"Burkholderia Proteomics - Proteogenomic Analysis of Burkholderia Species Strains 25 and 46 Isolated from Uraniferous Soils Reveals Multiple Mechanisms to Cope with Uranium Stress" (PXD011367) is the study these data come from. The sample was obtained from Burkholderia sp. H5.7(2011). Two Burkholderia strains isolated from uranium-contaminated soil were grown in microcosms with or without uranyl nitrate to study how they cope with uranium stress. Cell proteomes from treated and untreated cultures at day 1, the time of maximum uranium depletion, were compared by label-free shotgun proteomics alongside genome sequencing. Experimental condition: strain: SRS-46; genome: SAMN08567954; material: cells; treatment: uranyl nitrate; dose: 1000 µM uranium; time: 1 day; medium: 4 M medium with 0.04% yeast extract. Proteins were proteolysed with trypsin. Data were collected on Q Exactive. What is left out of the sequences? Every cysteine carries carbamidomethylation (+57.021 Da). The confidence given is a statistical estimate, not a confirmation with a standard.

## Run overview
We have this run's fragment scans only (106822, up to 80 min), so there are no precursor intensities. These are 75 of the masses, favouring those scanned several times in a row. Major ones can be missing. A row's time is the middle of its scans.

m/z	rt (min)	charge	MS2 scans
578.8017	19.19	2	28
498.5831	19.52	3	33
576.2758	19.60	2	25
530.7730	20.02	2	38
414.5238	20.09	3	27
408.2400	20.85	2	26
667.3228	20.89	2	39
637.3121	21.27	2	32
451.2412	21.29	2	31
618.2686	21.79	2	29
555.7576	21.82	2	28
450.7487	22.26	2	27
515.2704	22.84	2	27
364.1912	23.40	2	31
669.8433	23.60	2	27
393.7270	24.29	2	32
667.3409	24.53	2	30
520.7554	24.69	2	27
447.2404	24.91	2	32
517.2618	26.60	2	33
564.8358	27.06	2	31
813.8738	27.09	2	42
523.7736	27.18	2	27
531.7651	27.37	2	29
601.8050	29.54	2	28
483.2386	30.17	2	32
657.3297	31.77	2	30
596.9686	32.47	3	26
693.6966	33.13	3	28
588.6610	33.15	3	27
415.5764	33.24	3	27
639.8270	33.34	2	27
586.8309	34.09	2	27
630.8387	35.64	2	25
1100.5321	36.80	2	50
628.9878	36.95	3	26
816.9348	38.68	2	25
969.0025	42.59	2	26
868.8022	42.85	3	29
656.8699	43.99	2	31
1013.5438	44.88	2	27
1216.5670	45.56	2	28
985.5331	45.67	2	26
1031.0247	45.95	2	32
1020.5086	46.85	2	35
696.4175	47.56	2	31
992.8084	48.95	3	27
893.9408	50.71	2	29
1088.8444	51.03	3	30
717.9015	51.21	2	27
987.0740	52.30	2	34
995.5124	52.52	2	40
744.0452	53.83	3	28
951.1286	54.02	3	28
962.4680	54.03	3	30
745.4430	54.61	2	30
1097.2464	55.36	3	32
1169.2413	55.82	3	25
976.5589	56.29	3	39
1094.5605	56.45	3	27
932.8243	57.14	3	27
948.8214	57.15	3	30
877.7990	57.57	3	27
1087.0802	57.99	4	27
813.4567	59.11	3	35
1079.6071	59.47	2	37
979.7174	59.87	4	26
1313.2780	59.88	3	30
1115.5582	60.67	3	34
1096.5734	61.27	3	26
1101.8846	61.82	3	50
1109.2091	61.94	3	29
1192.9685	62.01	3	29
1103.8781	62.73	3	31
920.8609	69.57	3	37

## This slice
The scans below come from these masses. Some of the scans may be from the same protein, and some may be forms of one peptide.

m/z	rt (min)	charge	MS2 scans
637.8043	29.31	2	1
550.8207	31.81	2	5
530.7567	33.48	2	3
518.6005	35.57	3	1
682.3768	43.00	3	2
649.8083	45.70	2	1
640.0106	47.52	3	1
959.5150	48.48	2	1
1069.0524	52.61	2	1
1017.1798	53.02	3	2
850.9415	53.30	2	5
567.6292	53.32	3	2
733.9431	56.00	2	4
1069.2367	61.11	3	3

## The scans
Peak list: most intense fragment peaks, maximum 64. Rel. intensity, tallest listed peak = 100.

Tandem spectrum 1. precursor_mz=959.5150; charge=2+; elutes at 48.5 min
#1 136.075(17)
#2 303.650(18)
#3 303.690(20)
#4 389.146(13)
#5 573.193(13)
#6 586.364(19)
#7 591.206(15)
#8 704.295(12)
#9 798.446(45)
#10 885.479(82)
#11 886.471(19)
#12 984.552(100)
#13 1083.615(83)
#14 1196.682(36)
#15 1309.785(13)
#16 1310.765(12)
Interpreted peaks: {"y6+": 586.364, "y8+": 798.446, "y9+": 885.479, "y10+": 984.552, "y11+": 1083.615, "y13+": 1309.785, "y17-NH3++": 886.471, "b3-NH3+": 389.146, "b5-NH3+": 591.206, "b6-NH3+": 704.295, "immonium Y": 136.075}
Peptide matches:
1. QNYSDLLVVSPDVGGVVR at M+1 | 0.85
2. anything else | 0.15
Source protein: Ribose-phosphate pyrophosphokinase (prs, A0AAU8UFJ3, Burkholderia ubonensis)

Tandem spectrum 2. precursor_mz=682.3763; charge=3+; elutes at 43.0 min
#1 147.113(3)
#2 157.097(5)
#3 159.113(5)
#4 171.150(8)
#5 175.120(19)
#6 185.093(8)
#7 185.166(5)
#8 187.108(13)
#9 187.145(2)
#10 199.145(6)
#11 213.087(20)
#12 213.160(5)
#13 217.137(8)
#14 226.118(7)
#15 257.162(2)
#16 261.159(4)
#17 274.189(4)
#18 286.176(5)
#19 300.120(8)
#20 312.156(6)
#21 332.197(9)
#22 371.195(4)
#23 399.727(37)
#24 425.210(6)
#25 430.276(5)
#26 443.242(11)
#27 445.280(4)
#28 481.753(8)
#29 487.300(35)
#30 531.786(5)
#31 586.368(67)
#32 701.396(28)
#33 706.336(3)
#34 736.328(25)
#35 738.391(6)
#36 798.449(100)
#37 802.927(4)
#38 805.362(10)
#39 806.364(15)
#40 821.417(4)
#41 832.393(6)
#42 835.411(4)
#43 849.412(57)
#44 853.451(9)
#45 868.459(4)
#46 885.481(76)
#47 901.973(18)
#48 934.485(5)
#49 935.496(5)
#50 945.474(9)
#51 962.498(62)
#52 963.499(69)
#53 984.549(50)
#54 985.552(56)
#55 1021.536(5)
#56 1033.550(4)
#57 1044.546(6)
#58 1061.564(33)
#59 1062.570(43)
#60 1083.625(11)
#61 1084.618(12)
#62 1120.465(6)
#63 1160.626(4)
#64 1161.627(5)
Interpreted peaks: {"y1+": 175.120, "y2+": 274.189, "y4+": 430.276, "y5+": 487.300, "y6+": 586.368, "y7+": 701.396, "y8+": 798.449, "y8++": 399.727, "y9+": 885.481, "y9++": 443.242, "y10+": 984.549, "y11+": 1083.625, "b2+": 257.162, "b6+": 736.328, "b7+": 849.412, "b7++": 425.210, "b8+": 962.498, "b8++": 481.753, "b9+": 1061.564, "b10+": 1160.626, "y9-NH3+": 868.459, "b7-NH3+": 832.393, "b8-NH3+": 945.474, "b9-NH3+": 1044.546, "a7+": 821.417, "int VG": 157.097, "int VS-CO": 159.113, "int VV-CO": 171.150, "int SP": 185.093, "int LV-CO": 185.166, "int VS": 187.108, "int VV": 199.145, "int PD": 213.087, "int LV": 213.160, "int VVS": 286.176, "int SPD": 300.120, "int PDV": 312.156, "b8+ isotope": 963.499, "y10+ isotope": 985.552, "b9+ isotope": 1062.570, "b10+ isotope": 1161.627}
Peptide matches:
1. KQNYSDLLVVSPDVGGVVR | 0.99
Source protein: Ribose-phosphate pyrophosphokinase (prs, A0AAU8UFJ3, Burkholderia ubonensis)

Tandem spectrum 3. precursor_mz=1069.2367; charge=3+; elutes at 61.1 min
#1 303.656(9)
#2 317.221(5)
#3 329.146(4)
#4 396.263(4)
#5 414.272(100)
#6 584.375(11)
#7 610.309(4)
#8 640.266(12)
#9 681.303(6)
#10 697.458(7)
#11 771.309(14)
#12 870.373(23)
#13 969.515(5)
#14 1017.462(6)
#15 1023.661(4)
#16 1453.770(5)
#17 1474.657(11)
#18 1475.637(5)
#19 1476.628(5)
Interpreted peaks: {"y3+": 317.221, "y4+": 414.272, "y6+": 584.375, "y7+": 697.458, "y10+": 1023.661, "b6+": 640.266, "b7+": 771.309, "b8+": 870.373, "b9+": 1017.462, "b14+": 1474.657, "y4-H2O+": 396.263, "int AQE": 329.146}
Peptide matches:
1. [Carbamyl]-SSHDGLMVFTGNANPALAQEVVNILGIPLGK | 0.40
2. anything else | 0.60
Source protein: a variant or close relative of Ribose-phosphate pyrophosphokinase (prs, A0AAU8UFJ3, Burkholderia ubonensis), if the peptide is right

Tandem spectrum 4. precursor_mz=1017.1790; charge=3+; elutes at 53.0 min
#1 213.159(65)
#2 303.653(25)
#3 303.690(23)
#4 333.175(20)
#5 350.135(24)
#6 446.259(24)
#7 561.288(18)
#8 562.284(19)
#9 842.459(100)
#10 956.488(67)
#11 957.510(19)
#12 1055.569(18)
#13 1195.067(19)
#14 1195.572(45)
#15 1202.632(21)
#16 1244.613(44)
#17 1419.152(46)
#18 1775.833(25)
Interpreted peaks: {"y3+": 333.175, "y4+": 446.259, "y5+": 561.288, "y8+": 842.459, "y16+": 1775.833, "y23++": 1244.613, "b2+": 213.159, "b5+": 562.284, "int SDF": 350.135}
Peptide matches:
1. LVSDFVEAEGVKPEM[Oxidation]GEFINPLADIGEK | 0.90
Source protein: a variant or close relative of 3-methylmercaptopropionyl-CoA dehydrogenase (CO711_05885, A0A103HA93, Burkholderia cepacia)

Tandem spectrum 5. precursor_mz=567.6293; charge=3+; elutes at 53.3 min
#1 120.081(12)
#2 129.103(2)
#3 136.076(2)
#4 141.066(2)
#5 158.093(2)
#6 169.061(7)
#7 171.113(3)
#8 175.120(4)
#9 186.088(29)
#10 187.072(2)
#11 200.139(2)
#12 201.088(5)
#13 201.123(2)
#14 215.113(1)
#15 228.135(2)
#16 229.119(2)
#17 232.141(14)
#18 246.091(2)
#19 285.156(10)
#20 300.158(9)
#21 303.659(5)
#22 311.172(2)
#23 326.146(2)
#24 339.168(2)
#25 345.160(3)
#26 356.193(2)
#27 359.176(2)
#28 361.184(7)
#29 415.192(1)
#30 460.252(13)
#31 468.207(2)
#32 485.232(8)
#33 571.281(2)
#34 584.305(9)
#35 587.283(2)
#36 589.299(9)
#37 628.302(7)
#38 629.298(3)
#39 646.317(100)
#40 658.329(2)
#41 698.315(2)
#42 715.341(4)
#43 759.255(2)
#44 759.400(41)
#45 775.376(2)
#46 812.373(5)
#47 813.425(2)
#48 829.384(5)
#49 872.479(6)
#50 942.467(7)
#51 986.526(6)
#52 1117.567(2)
Interpreted peaks: {"y1+": 175.120, "y2+": 232.141, "y3+": 361.184, "y4+": 460.252, "y5+": 589.299, "y6+": 646.317, "y7+": 759.400, "y8+": 872.479, "y9+": 986.526, "y10+": 1117.567, "b2+": 186.088, "b3+": 285.156, "b4+": 356.193, "b5+": 485.232, "b6+": 584.305, "b7+": 715.341, "b8+": 829.384, "b9+": 942.467, "y2-NH3+": 215.113, "y5-H2O+": 571.281, "y6-H2O+": 628.302, "y6-NH3+": 629.298, "b2-NH3+": 169.061, "b4-NH3+": 339.168, "b5-NH3+": 468.207, "b7-NH3+": 698.315, "b8-NH3+": 812.373, "a2+": 158.093, "int VA": 171.113, "int GE": 187.072, "int NI-CO": 200.139, "int AE": 201.088, "int EV-CO": 201.123, "int NI": 228.135, "int EV": 229.119, "int MN": 246.091, "int VAE": 300.158, "int VMN": 345.160, "int MNI": 359.176}
Peptide matches:
1. ANVAEVMNIIGEVEGR | 0.99
Source protein: Ribose-phosphate pyrophosphokinase (prs, A0AAU8UFJ3, Burkholderia ubonensis)

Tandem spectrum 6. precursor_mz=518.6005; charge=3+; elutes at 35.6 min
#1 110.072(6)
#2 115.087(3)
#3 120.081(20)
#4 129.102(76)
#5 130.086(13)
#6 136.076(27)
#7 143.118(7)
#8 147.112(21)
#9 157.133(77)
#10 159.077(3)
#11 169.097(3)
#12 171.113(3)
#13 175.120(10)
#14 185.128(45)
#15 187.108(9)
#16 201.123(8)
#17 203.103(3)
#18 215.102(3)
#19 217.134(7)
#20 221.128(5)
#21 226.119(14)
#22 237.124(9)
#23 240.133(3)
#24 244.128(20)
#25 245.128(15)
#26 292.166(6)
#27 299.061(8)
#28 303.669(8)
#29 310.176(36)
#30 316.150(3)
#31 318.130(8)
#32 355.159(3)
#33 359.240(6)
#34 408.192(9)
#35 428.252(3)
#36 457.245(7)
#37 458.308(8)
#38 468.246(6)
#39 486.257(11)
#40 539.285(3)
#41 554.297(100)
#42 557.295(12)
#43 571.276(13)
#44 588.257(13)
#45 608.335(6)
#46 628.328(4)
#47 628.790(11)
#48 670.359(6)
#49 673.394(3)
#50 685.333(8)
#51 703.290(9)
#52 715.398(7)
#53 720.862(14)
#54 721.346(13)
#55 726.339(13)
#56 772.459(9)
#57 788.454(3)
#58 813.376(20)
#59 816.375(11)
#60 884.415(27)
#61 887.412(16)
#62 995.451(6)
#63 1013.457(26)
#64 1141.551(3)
Interpreted peaks: {"y1+": 147.112, "y2+": 310.176, "y3+": 457.245, "y4+": 554.297, "y6+": 726.339, "y7+": 813.376, "y8+": 884.415, "y9+": 1013.457, "y10+": 1141.551, "y10++": 571.276, "y11++": 628.790, "y12++": 685.333, "b2+": 185.128, "y1-H2O+": 129.102, "y1-NH3+": 130.086, "y2-H2O+": 292.166, "y6-NH3++": 355.159, "y9-H2O+": 995.451, "a2+": 157.133, "int AS": 159.077, "int PF-CO": 217.134, "int DK": 244.128, "int PF": 245.128, "int PFY": 408.192, "int ALDK": 428.252, "int LDKE": 486.257, "immonium F": 120.081, "immonium Y": 136.076}
Peptide matches:
1. LALDKEASGDPFYK | 0.99
Source protein: 3-methylmercaptopropionyl-CoA dehydrogenase (CO711_05885, A0A103HA93, Burkholderia cepacia)

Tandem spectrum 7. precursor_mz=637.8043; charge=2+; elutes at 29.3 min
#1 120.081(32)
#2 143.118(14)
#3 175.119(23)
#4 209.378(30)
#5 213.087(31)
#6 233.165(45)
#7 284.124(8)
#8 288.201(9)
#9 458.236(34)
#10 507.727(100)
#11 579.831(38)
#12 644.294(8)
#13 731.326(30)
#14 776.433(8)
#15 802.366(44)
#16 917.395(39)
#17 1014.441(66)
Interpreted peaks: {"y1+": 175.119, "y4+": 458.236, "y6+": 644.294, "y7+": 731.326, "y8+": 802.366, "y9+": 917.395, "y10+": 1014.441, "y10++": 507.727, "a2+": 233.165, "int PD": 213.087, "int PDA": 284.124, "immonium F": 120.081}
Peptide matches:
1. FIPDASGEPGER | 0.99
Source protein: 3-methylmercaptopropionyl-CoA dehydrogenase (CO711_05885, A0A103HA93, Burkholderia cepacia)

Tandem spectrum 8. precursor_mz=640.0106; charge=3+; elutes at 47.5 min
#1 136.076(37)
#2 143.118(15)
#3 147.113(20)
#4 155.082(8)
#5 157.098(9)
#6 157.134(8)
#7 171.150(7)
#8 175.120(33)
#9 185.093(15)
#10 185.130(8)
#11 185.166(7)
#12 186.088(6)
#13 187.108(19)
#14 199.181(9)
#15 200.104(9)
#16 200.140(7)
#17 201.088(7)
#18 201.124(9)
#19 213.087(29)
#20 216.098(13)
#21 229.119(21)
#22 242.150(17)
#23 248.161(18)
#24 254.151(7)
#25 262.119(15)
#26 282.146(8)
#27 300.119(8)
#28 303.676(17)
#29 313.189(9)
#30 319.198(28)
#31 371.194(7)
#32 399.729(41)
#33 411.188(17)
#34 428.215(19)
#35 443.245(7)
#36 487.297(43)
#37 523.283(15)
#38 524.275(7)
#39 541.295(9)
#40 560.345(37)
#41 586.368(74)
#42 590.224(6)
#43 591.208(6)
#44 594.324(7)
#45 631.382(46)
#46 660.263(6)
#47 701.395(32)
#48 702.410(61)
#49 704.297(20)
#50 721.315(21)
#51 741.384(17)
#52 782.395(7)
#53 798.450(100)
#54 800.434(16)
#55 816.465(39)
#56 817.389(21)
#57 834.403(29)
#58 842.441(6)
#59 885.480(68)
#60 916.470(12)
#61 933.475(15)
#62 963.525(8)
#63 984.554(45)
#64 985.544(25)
Interpreted peaks: {"y1+": 175.120, "y5+": 487.297, "y6+": 586.368, "y7+": 701.395, "y8+": 798.450, "y8++": 399.729, "y9+": 885.480, "y9++": 443.245, "y10+": 984.554, "b6+": 721.315, "b7+": 834.403, "b8+": 933.475, "b5-H2O+": 590.224, "b5-NH3+": 591.208, "b6-NH3+": 704.297, "b7-NH3+": 817.389, "int VG": 157.098, "int SP": 185.093, "int VS": 187.108, "int DL-CO": 201.124, "int PD": 213.087, "int DL": 229.119, "int SPD": 300.119, "int VGGV": 313.189, "immonium Y": 136.076}
Peptide matches:
1. QNYSDLLVVSPDVGGVVR at M+1 | 0.99
Source protein: Ribose-phosphate pyrophosphokinase (prs, A0AAU8UFJ3, Burkholderia ubonensis)

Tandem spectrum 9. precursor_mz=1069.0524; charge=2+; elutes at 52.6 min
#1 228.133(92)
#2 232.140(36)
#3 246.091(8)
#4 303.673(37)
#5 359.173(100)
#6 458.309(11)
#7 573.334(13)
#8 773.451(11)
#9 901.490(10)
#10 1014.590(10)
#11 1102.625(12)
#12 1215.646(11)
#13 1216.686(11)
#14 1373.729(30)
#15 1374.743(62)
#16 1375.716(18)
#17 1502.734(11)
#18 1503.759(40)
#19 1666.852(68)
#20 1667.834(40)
Interpreted peaks: {"y2+": 232.140, "y4+": 458.309, "y5+": 573.334, "y7+": 773.451, "y9+": 1014.590, "y11+": 1215.646, "y13+": 1373.729, "b2+": 228.133, "b3+": 359.173, "int NM": 246.091}
Peptide matches:
1. INMIYEGTNSIQSLDLLGR | 0.99
Source protein: 3-methylmercaptopropionyl-CoA dehydrogenase (CO711_05885, A0A103HA93, Burkholderia cepacia)

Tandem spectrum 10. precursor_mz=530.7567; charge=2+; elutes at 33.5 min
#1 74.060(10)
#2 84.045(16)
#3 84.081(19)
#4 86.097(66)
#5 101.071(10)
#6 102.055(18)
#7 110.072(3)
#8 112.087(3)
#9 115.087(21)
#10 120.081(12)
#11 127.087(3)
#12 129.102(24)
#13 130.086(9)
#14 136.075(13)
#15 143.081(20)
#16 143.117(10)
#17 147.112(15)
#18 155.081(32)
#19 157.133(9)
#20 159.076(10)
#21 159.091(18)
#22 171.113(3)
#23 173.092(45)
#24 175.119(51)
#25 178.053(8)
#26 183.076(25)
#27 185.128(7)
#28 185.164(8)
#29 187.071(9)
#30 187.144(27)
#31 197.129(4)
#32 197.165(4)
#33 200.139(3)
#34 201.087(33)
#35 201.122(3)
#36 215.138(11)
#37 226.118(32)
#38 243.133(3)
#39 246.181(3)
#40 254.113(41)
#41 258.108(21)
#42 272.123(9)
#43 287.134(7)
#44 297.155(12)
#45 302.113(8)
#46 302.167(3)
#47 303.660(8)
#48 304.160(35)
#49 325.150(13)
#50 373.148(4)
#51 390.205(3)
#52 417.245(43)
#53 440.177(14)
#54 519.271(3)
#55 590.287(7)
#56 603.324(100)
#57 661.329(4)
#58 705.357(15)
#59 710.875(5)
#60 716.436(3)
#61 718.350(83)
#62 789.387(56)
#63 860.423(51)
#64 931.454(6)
Interpreted peaks: {"y1+": 175.119, "y2+": 304.160, "y3+": 417.245, "y4+": 603.324, "y4++": 302.167, "y5+": 718.350, "y6+": 789.387, "y7+": 860.423, "y8+": 931.454, "b2+": 201.087, "b3+": 272.123, "y2-NH3+": 287.134, "b2-H2O+": 183.076, "b3-H2O+": 254.113, "b4-H2O+": 325.150, "b5-H2O+": 440.177, "a1+": 102.055, "a2+": 173.092, "int AA-CO": 115.087, "int AA": 143.081, "int AD-CO": 159.076, "int AD": 187.071, "int IE-CO": 215.138, "int IE": 243.133, "int AAD": 258.108, "int DW": 302.113, "int ADW": 373.148, "immonium E-H2O": 84.045, "immonium L/I": 86.097, "immonium R-NH3": 112.087, "immonium W": 159.091}
Peptide matches:
1. EAAADWIER | 0.99
Source protein: Antibiotic biosynthesis monooxygenase family protein (DM43_3363, A0AA89CH72, Burkholderia cepacia)

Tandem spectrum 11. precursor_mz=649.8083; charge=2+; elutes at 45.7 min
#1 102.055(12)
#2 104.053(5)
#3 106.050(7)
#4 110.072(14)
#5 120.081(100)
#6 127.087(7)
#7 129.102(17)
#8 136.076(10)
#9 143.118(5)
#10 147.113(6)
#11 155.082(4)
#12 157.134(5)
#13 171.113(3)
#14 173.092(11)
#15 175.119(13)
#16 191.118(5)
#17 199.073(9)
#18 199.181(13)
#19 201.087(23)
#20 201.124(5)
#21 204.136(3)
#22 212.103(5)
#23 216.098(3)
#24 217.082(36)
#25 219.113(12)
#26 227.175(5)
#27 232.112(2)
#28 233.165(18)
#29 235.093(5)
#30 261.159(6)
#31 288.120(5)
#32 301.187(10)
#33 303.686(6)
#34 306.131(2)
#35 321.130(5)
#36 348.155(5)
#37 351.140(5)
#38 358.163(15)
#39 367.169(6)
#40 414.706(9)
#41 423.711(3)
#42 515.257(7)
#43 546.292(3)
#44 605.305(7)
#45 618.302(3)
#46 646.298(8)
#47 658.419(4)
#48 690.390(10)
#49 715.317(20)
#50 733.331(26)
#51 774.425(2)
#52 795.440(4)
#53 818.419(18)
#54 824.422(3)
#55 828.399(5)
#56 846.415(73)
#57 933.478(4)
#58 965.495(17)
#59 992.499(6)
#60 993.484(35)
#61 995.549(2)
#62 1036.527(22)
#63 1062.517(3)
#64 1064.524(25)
Interpreted peaks: {"y1+": 106.050, "y2+": 235.093, "y3+": 306.131, "b5+": 515.257, "b6+": 646.298, "b7+": 733.331, "b7++": 367.169, "b8+": 846.415, "b8++": 423.711, "b9+": 993.484, "b10+": 1064.524, "y2-H2O+": 217.082, "y3-H2O+": 288.120, "b7-H2O+": 715.317, "b7-H2O++": 358.163, "b8-H2O+": 828.399, "b8-H2O++": 414.706, "a6+": 618.302, "a8+": 818.419, "a9+": 965.495, "a10+": 1036.527, "int AE-CO": 173.092, "int FA-CO": 191.118, "int AE": 201.087, "int SL": 201.124, "int FA": 219.113, "int LF-CO": 233.165, "int LF": 261.159, "int FAE": 348.155, "immonium E": 102.055, "immonium M": 104.053, "immonium F": 120.081}
Peptide matches:
1. RGDSVMSLFAES | 0.99
Source protein: Ribose-phosphate pyrophosphokinase (prs, A0AAU8UFJ3, Burkholderia ubonensis)

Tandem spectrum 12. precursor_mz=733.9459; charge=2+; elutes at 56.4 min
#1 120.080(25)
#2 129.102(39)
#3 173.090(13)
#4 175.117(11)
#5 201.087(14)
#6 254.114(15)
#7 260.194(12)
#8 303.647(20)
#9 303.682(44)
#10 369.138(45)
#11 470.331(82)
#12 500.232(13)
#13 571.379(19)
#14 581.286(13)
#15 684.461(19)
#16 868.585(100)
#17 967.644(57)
Interpreted peaks: {"y2+": 260.194, "y4+": 470.331, "y5+": 571.379, "y6+": 684.461, "y8+": 868.585, "y9+": 967.644, "b2+": 201.087, "b5+": 500.232, "y1-H2O+": 129.102, "b3-H2O+": 254.114, "b4-H2O+": 369.138, "b6-H2O+": 581.286, "a2+": 173.090}
Peptide matches:
1. EAADLVALLTPIIK | 0.99
Source protein: 3-methylmercaptopropionyl-CoA dehydrogenase (CO711_05885, A0A103HA93, Burkholderia cepacia)

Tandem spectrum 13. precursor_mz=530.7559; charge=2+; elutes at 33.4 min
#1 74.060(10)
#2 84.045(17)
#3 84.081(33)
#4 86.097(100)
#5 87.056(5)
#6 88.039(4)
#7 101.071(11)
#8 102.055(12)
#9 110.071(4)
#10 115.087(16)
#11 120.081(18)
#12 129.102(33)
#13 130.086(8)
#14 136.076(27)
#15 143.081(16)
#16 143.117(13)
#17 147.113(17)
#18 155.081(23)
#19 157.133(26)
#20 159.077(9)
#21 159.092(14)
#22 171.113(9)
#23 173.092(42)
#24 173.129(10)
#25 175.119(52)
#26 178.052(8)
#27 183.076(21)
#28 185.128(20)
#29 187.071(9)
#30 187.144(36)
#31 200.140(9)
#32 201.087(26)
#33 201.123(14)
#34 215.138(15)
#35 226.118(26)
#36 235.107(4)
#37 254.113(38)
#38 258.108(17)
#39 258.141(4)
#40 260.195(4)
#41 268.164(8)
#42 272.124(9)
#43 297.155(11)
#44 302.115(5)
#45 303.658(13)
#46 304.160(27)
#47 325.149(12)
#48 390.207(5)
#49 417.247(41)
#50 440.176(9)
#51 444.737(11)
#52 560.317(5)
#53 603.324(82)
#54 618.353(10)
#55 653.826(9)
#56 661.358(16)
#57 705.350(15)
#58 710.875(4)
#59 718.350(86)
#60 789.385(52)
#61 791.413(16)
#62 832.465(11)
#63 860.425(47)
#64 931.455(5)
Same precursor as scan 10 and at about the same time. Recurring here: scan 10's y1+, y2+, y3+, y4+, y5+, y6+, y7+ and y8+.
Interpreted peaks: {"y1+": 175.119, "y2+": 304.160, "y3+": 417.247, "y4+": 603.324, "y5+": 718.350, "y6+": 789.385, "y7+": 860.425, "y8+": 931.455, "b2+": 201.087, "b3+": 272.124, "b2-H2O+": 183.076, "b3-H2O+": 254.113, "b4-H2O+": 325.149, "b5-H2O+": 440.176, "a1+": 102.055, "a2+": 173.092, "int AA-CO": 115.087, "int AA": 143.081, "int AD-CO": 159.077, "int AD": 187.071, "int AAD": 258.108, "int DW": 302.115, "immonium E-H2O": 84.045, "immonium L/I": 86.097, "immonium D": 88.039, "immonium W": 159.092}
Peptide matches:
1. EAAADWIER | 0.99
Source protein: Antibiotic biosynthesis monooxygenase family protein (DM43_3363, A0AA89CH72, Burkholderia cepacia)

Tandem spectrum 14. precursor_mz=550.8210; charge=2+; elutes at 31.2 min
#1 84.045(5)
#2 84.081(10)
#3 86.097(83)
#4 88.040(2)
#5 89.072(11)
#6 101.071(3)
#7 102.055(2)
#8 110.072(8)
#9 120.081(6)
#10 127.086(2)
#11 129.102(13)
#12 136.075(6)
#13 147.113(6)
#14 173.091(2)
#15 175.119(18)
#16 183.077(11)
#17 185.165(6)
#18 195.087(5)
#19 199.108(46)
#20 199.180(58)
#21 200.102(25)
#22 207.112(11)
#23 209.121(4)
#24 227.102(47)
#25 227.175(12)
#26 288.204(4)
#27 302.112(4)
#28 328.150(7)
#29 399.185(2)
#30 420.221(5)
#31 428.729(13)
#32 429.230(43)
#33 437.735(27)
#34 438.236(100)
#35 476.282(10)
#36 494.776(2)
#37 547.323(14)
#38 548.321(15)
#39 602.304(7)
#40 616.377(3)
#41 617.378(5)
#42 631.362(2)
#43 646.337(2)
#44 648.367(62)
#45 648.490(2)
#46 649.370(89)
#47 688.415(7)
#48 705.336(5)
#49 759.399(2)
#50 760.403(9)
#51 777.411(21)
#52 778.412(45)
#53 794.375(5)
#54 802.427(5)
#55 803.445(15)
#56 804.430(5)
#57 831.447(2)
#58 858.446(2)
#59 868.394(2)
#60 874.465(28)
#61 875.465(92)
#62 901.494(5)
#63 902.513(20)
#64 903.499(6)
Interpreted peaks: {"y1+": 175.119, "y2+": 288.204, "y4+": 476.282, "y5+": 547.323, "y6+": 648.367, "y7+": 777.411, "y8+": 874.465, "y8++": 437.735, "b2+": 227.175, "y7-H2O+": 759.399, "y8-H2O++": 428.729, "a2+": 199.180, "int PET": 328.150, "int PETA": 399.185, "immonium E-H2O": 84.045, "immonium L/I": 86.097, "immonium E": 102.055}
Peptide matches:
1. LLPETASTIR | 0.99
Source protein: 3-methylmercaptopropionyl-CoA dehydrogenase (CO711_05885, A0A103HA93, Burkholderia cepacia)

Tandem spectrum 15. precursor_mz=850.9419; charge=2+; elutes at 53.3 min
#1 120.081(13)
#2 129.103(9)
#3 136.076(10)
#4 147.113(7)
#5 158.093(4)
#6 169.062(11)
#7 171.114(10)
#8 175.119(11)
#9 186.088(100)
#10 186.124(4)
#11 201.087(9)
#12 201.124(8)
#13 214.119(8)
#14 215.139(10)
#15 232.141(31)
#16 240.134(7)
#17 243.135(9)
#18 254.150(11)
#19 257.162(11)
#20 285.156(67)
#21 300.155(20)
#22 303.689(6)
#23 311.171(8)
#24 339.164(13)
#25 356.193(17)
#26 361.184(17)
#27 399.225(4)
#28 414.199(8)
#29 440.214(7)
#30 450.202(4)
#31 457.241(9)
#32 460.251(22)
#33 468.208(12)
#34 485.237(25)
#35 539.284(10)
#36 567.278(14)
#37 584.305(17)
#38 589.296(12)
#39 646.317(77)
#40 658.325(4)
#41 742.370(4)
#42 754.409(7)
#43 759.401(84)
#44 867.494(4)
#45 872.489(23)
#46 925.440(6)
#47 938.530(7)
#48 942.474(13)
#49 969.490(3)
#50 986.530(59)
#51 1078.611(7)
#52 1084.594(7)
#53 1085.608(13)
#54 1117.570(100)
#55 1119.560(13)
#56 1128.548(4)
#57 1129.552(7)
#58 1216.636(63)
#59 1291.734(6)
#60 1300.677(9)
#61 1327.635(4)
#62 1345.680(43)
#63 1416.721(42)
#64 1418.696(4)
The same neutral mass as scan 5, in a different charge state and at about the same time. Recurring here: that scan's y3+, y4+, y5+, y6+, y7+, y8+, y9+ and y10+.
Interpreted peaks: {"y1+": 175.119, "y2+": 232.141, "y3+": 361.184, "y4+": 460.251, "y5+": 589.296, "y6+": 646.317, "y7+": 759.401, "y8+": 872.489, "y9+": 986.530, "y10+": 1117.570, "y11+": 1216.636, "y12+": 1345.680, "y13+": 1416.721, "b2+": 186.088, "b3+": 285.156, "b4+": 356.193, "b5+": 485.237, "b6+": 584.305, "b9+": 942.474, "y7-NH3+": 742.370, "b2-NH3+": 169.062, "b4-NH3+": 339.164, "b5-NH3+": 468.208, "b6-NH3+": 567.278, "b9-NH3+": 925.440, "a2+": 158.093, "a3+": 257.162, "a5+": 457.241, "int VA": 171.114, "int NV-CO": 186.124, "int AE": 201.087, "int NV": 214.119, "int VAE": 300.155, "int VAEV": 399.225, "int NVAE": 414.199}
Peptide matches:
1. ANVAEVMNIIGEVEGR | 0.99
Source protein: Ribose-phosphate pyrophosphokinase (prs, A0AAU8UFJ3, Burkholderia ubonensis)

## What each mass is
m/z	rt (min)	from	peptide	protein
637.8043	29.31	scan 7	FIPDASGEPGER	3-methylmercaptopropionyl-CoA dehydrogenase (A0A103HA93)
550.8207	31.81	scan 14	LLPETASTIR	3-methylmercaptopropionyl-CoA dehydrogenase (A0A103HA93)
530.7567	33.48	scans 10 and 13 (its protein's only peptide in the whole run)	EAAADWIER	Antibiotic biosynthesis monooxygenase family protein (A0AA89CH72) (rests on one peptide)
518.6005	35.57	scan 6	LALDKEASGDPFYK	3-methylmercaptopropionyl-CoA dehydrogenase (A0A103HA93)
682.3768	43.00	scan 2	KQNYSDLLVVSPDVGGVVR	prs
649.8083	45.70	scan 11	RGDSVMSLFAES	prs
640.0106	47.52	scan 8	QNYSDLLVVSPDVGGVVR at M+1	prs
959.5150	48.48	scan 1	QNYSDLLVVSPDVGGVVR at M+1	prs
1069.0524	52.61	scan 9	INMIYEGTNSIQSLDLLGR	3-methylmercaptopropionyl-CoA dehydrogenase (A0A103HA93)
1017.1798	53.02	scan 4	LVSDFVEAEGVKPEM[Oxidation]GEFINPLADIGEK	a variant or close relative of 3-methylmercaptopropionyl-CoA dehydrogenase (A0A103HA93)
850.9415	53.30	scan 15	ANVAEVMNIIGEVEGR	prs
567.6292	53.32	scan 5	ANVAEVMNIIGEVEGR	prs
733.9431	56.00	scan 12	EAADLVALLTPIIK	3-methylmercaptopropionyl-CoA dehydrogenase (A0A103HA93)
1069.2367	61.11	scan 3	[Carbamyl]-SSHDGLMVFTGNANPALAQEVVNILGIPLGK (only a guess)	a variant or close relative of prs, if the peptide is right

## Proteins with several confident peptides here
- Scans 1, 2, 5, 8, 11 and 15: 4 peptides of Ribose-phosphate pyrophosphokinase (prs, A0AAU8UFJ3, Burkholderia ubonensis). These scans cover residues 163-181, 203-218 and 309-320 of its 320 residues. Scan 3 may belong here too.
- Scans 4, 6, 7, 9, 12 and 14: 6 peptides of 3-methylmercaptopropionyl-CoA dehydrogenase (CO711_05885, A0A103HA93, Burkholderia cepacia) or of its close relatives.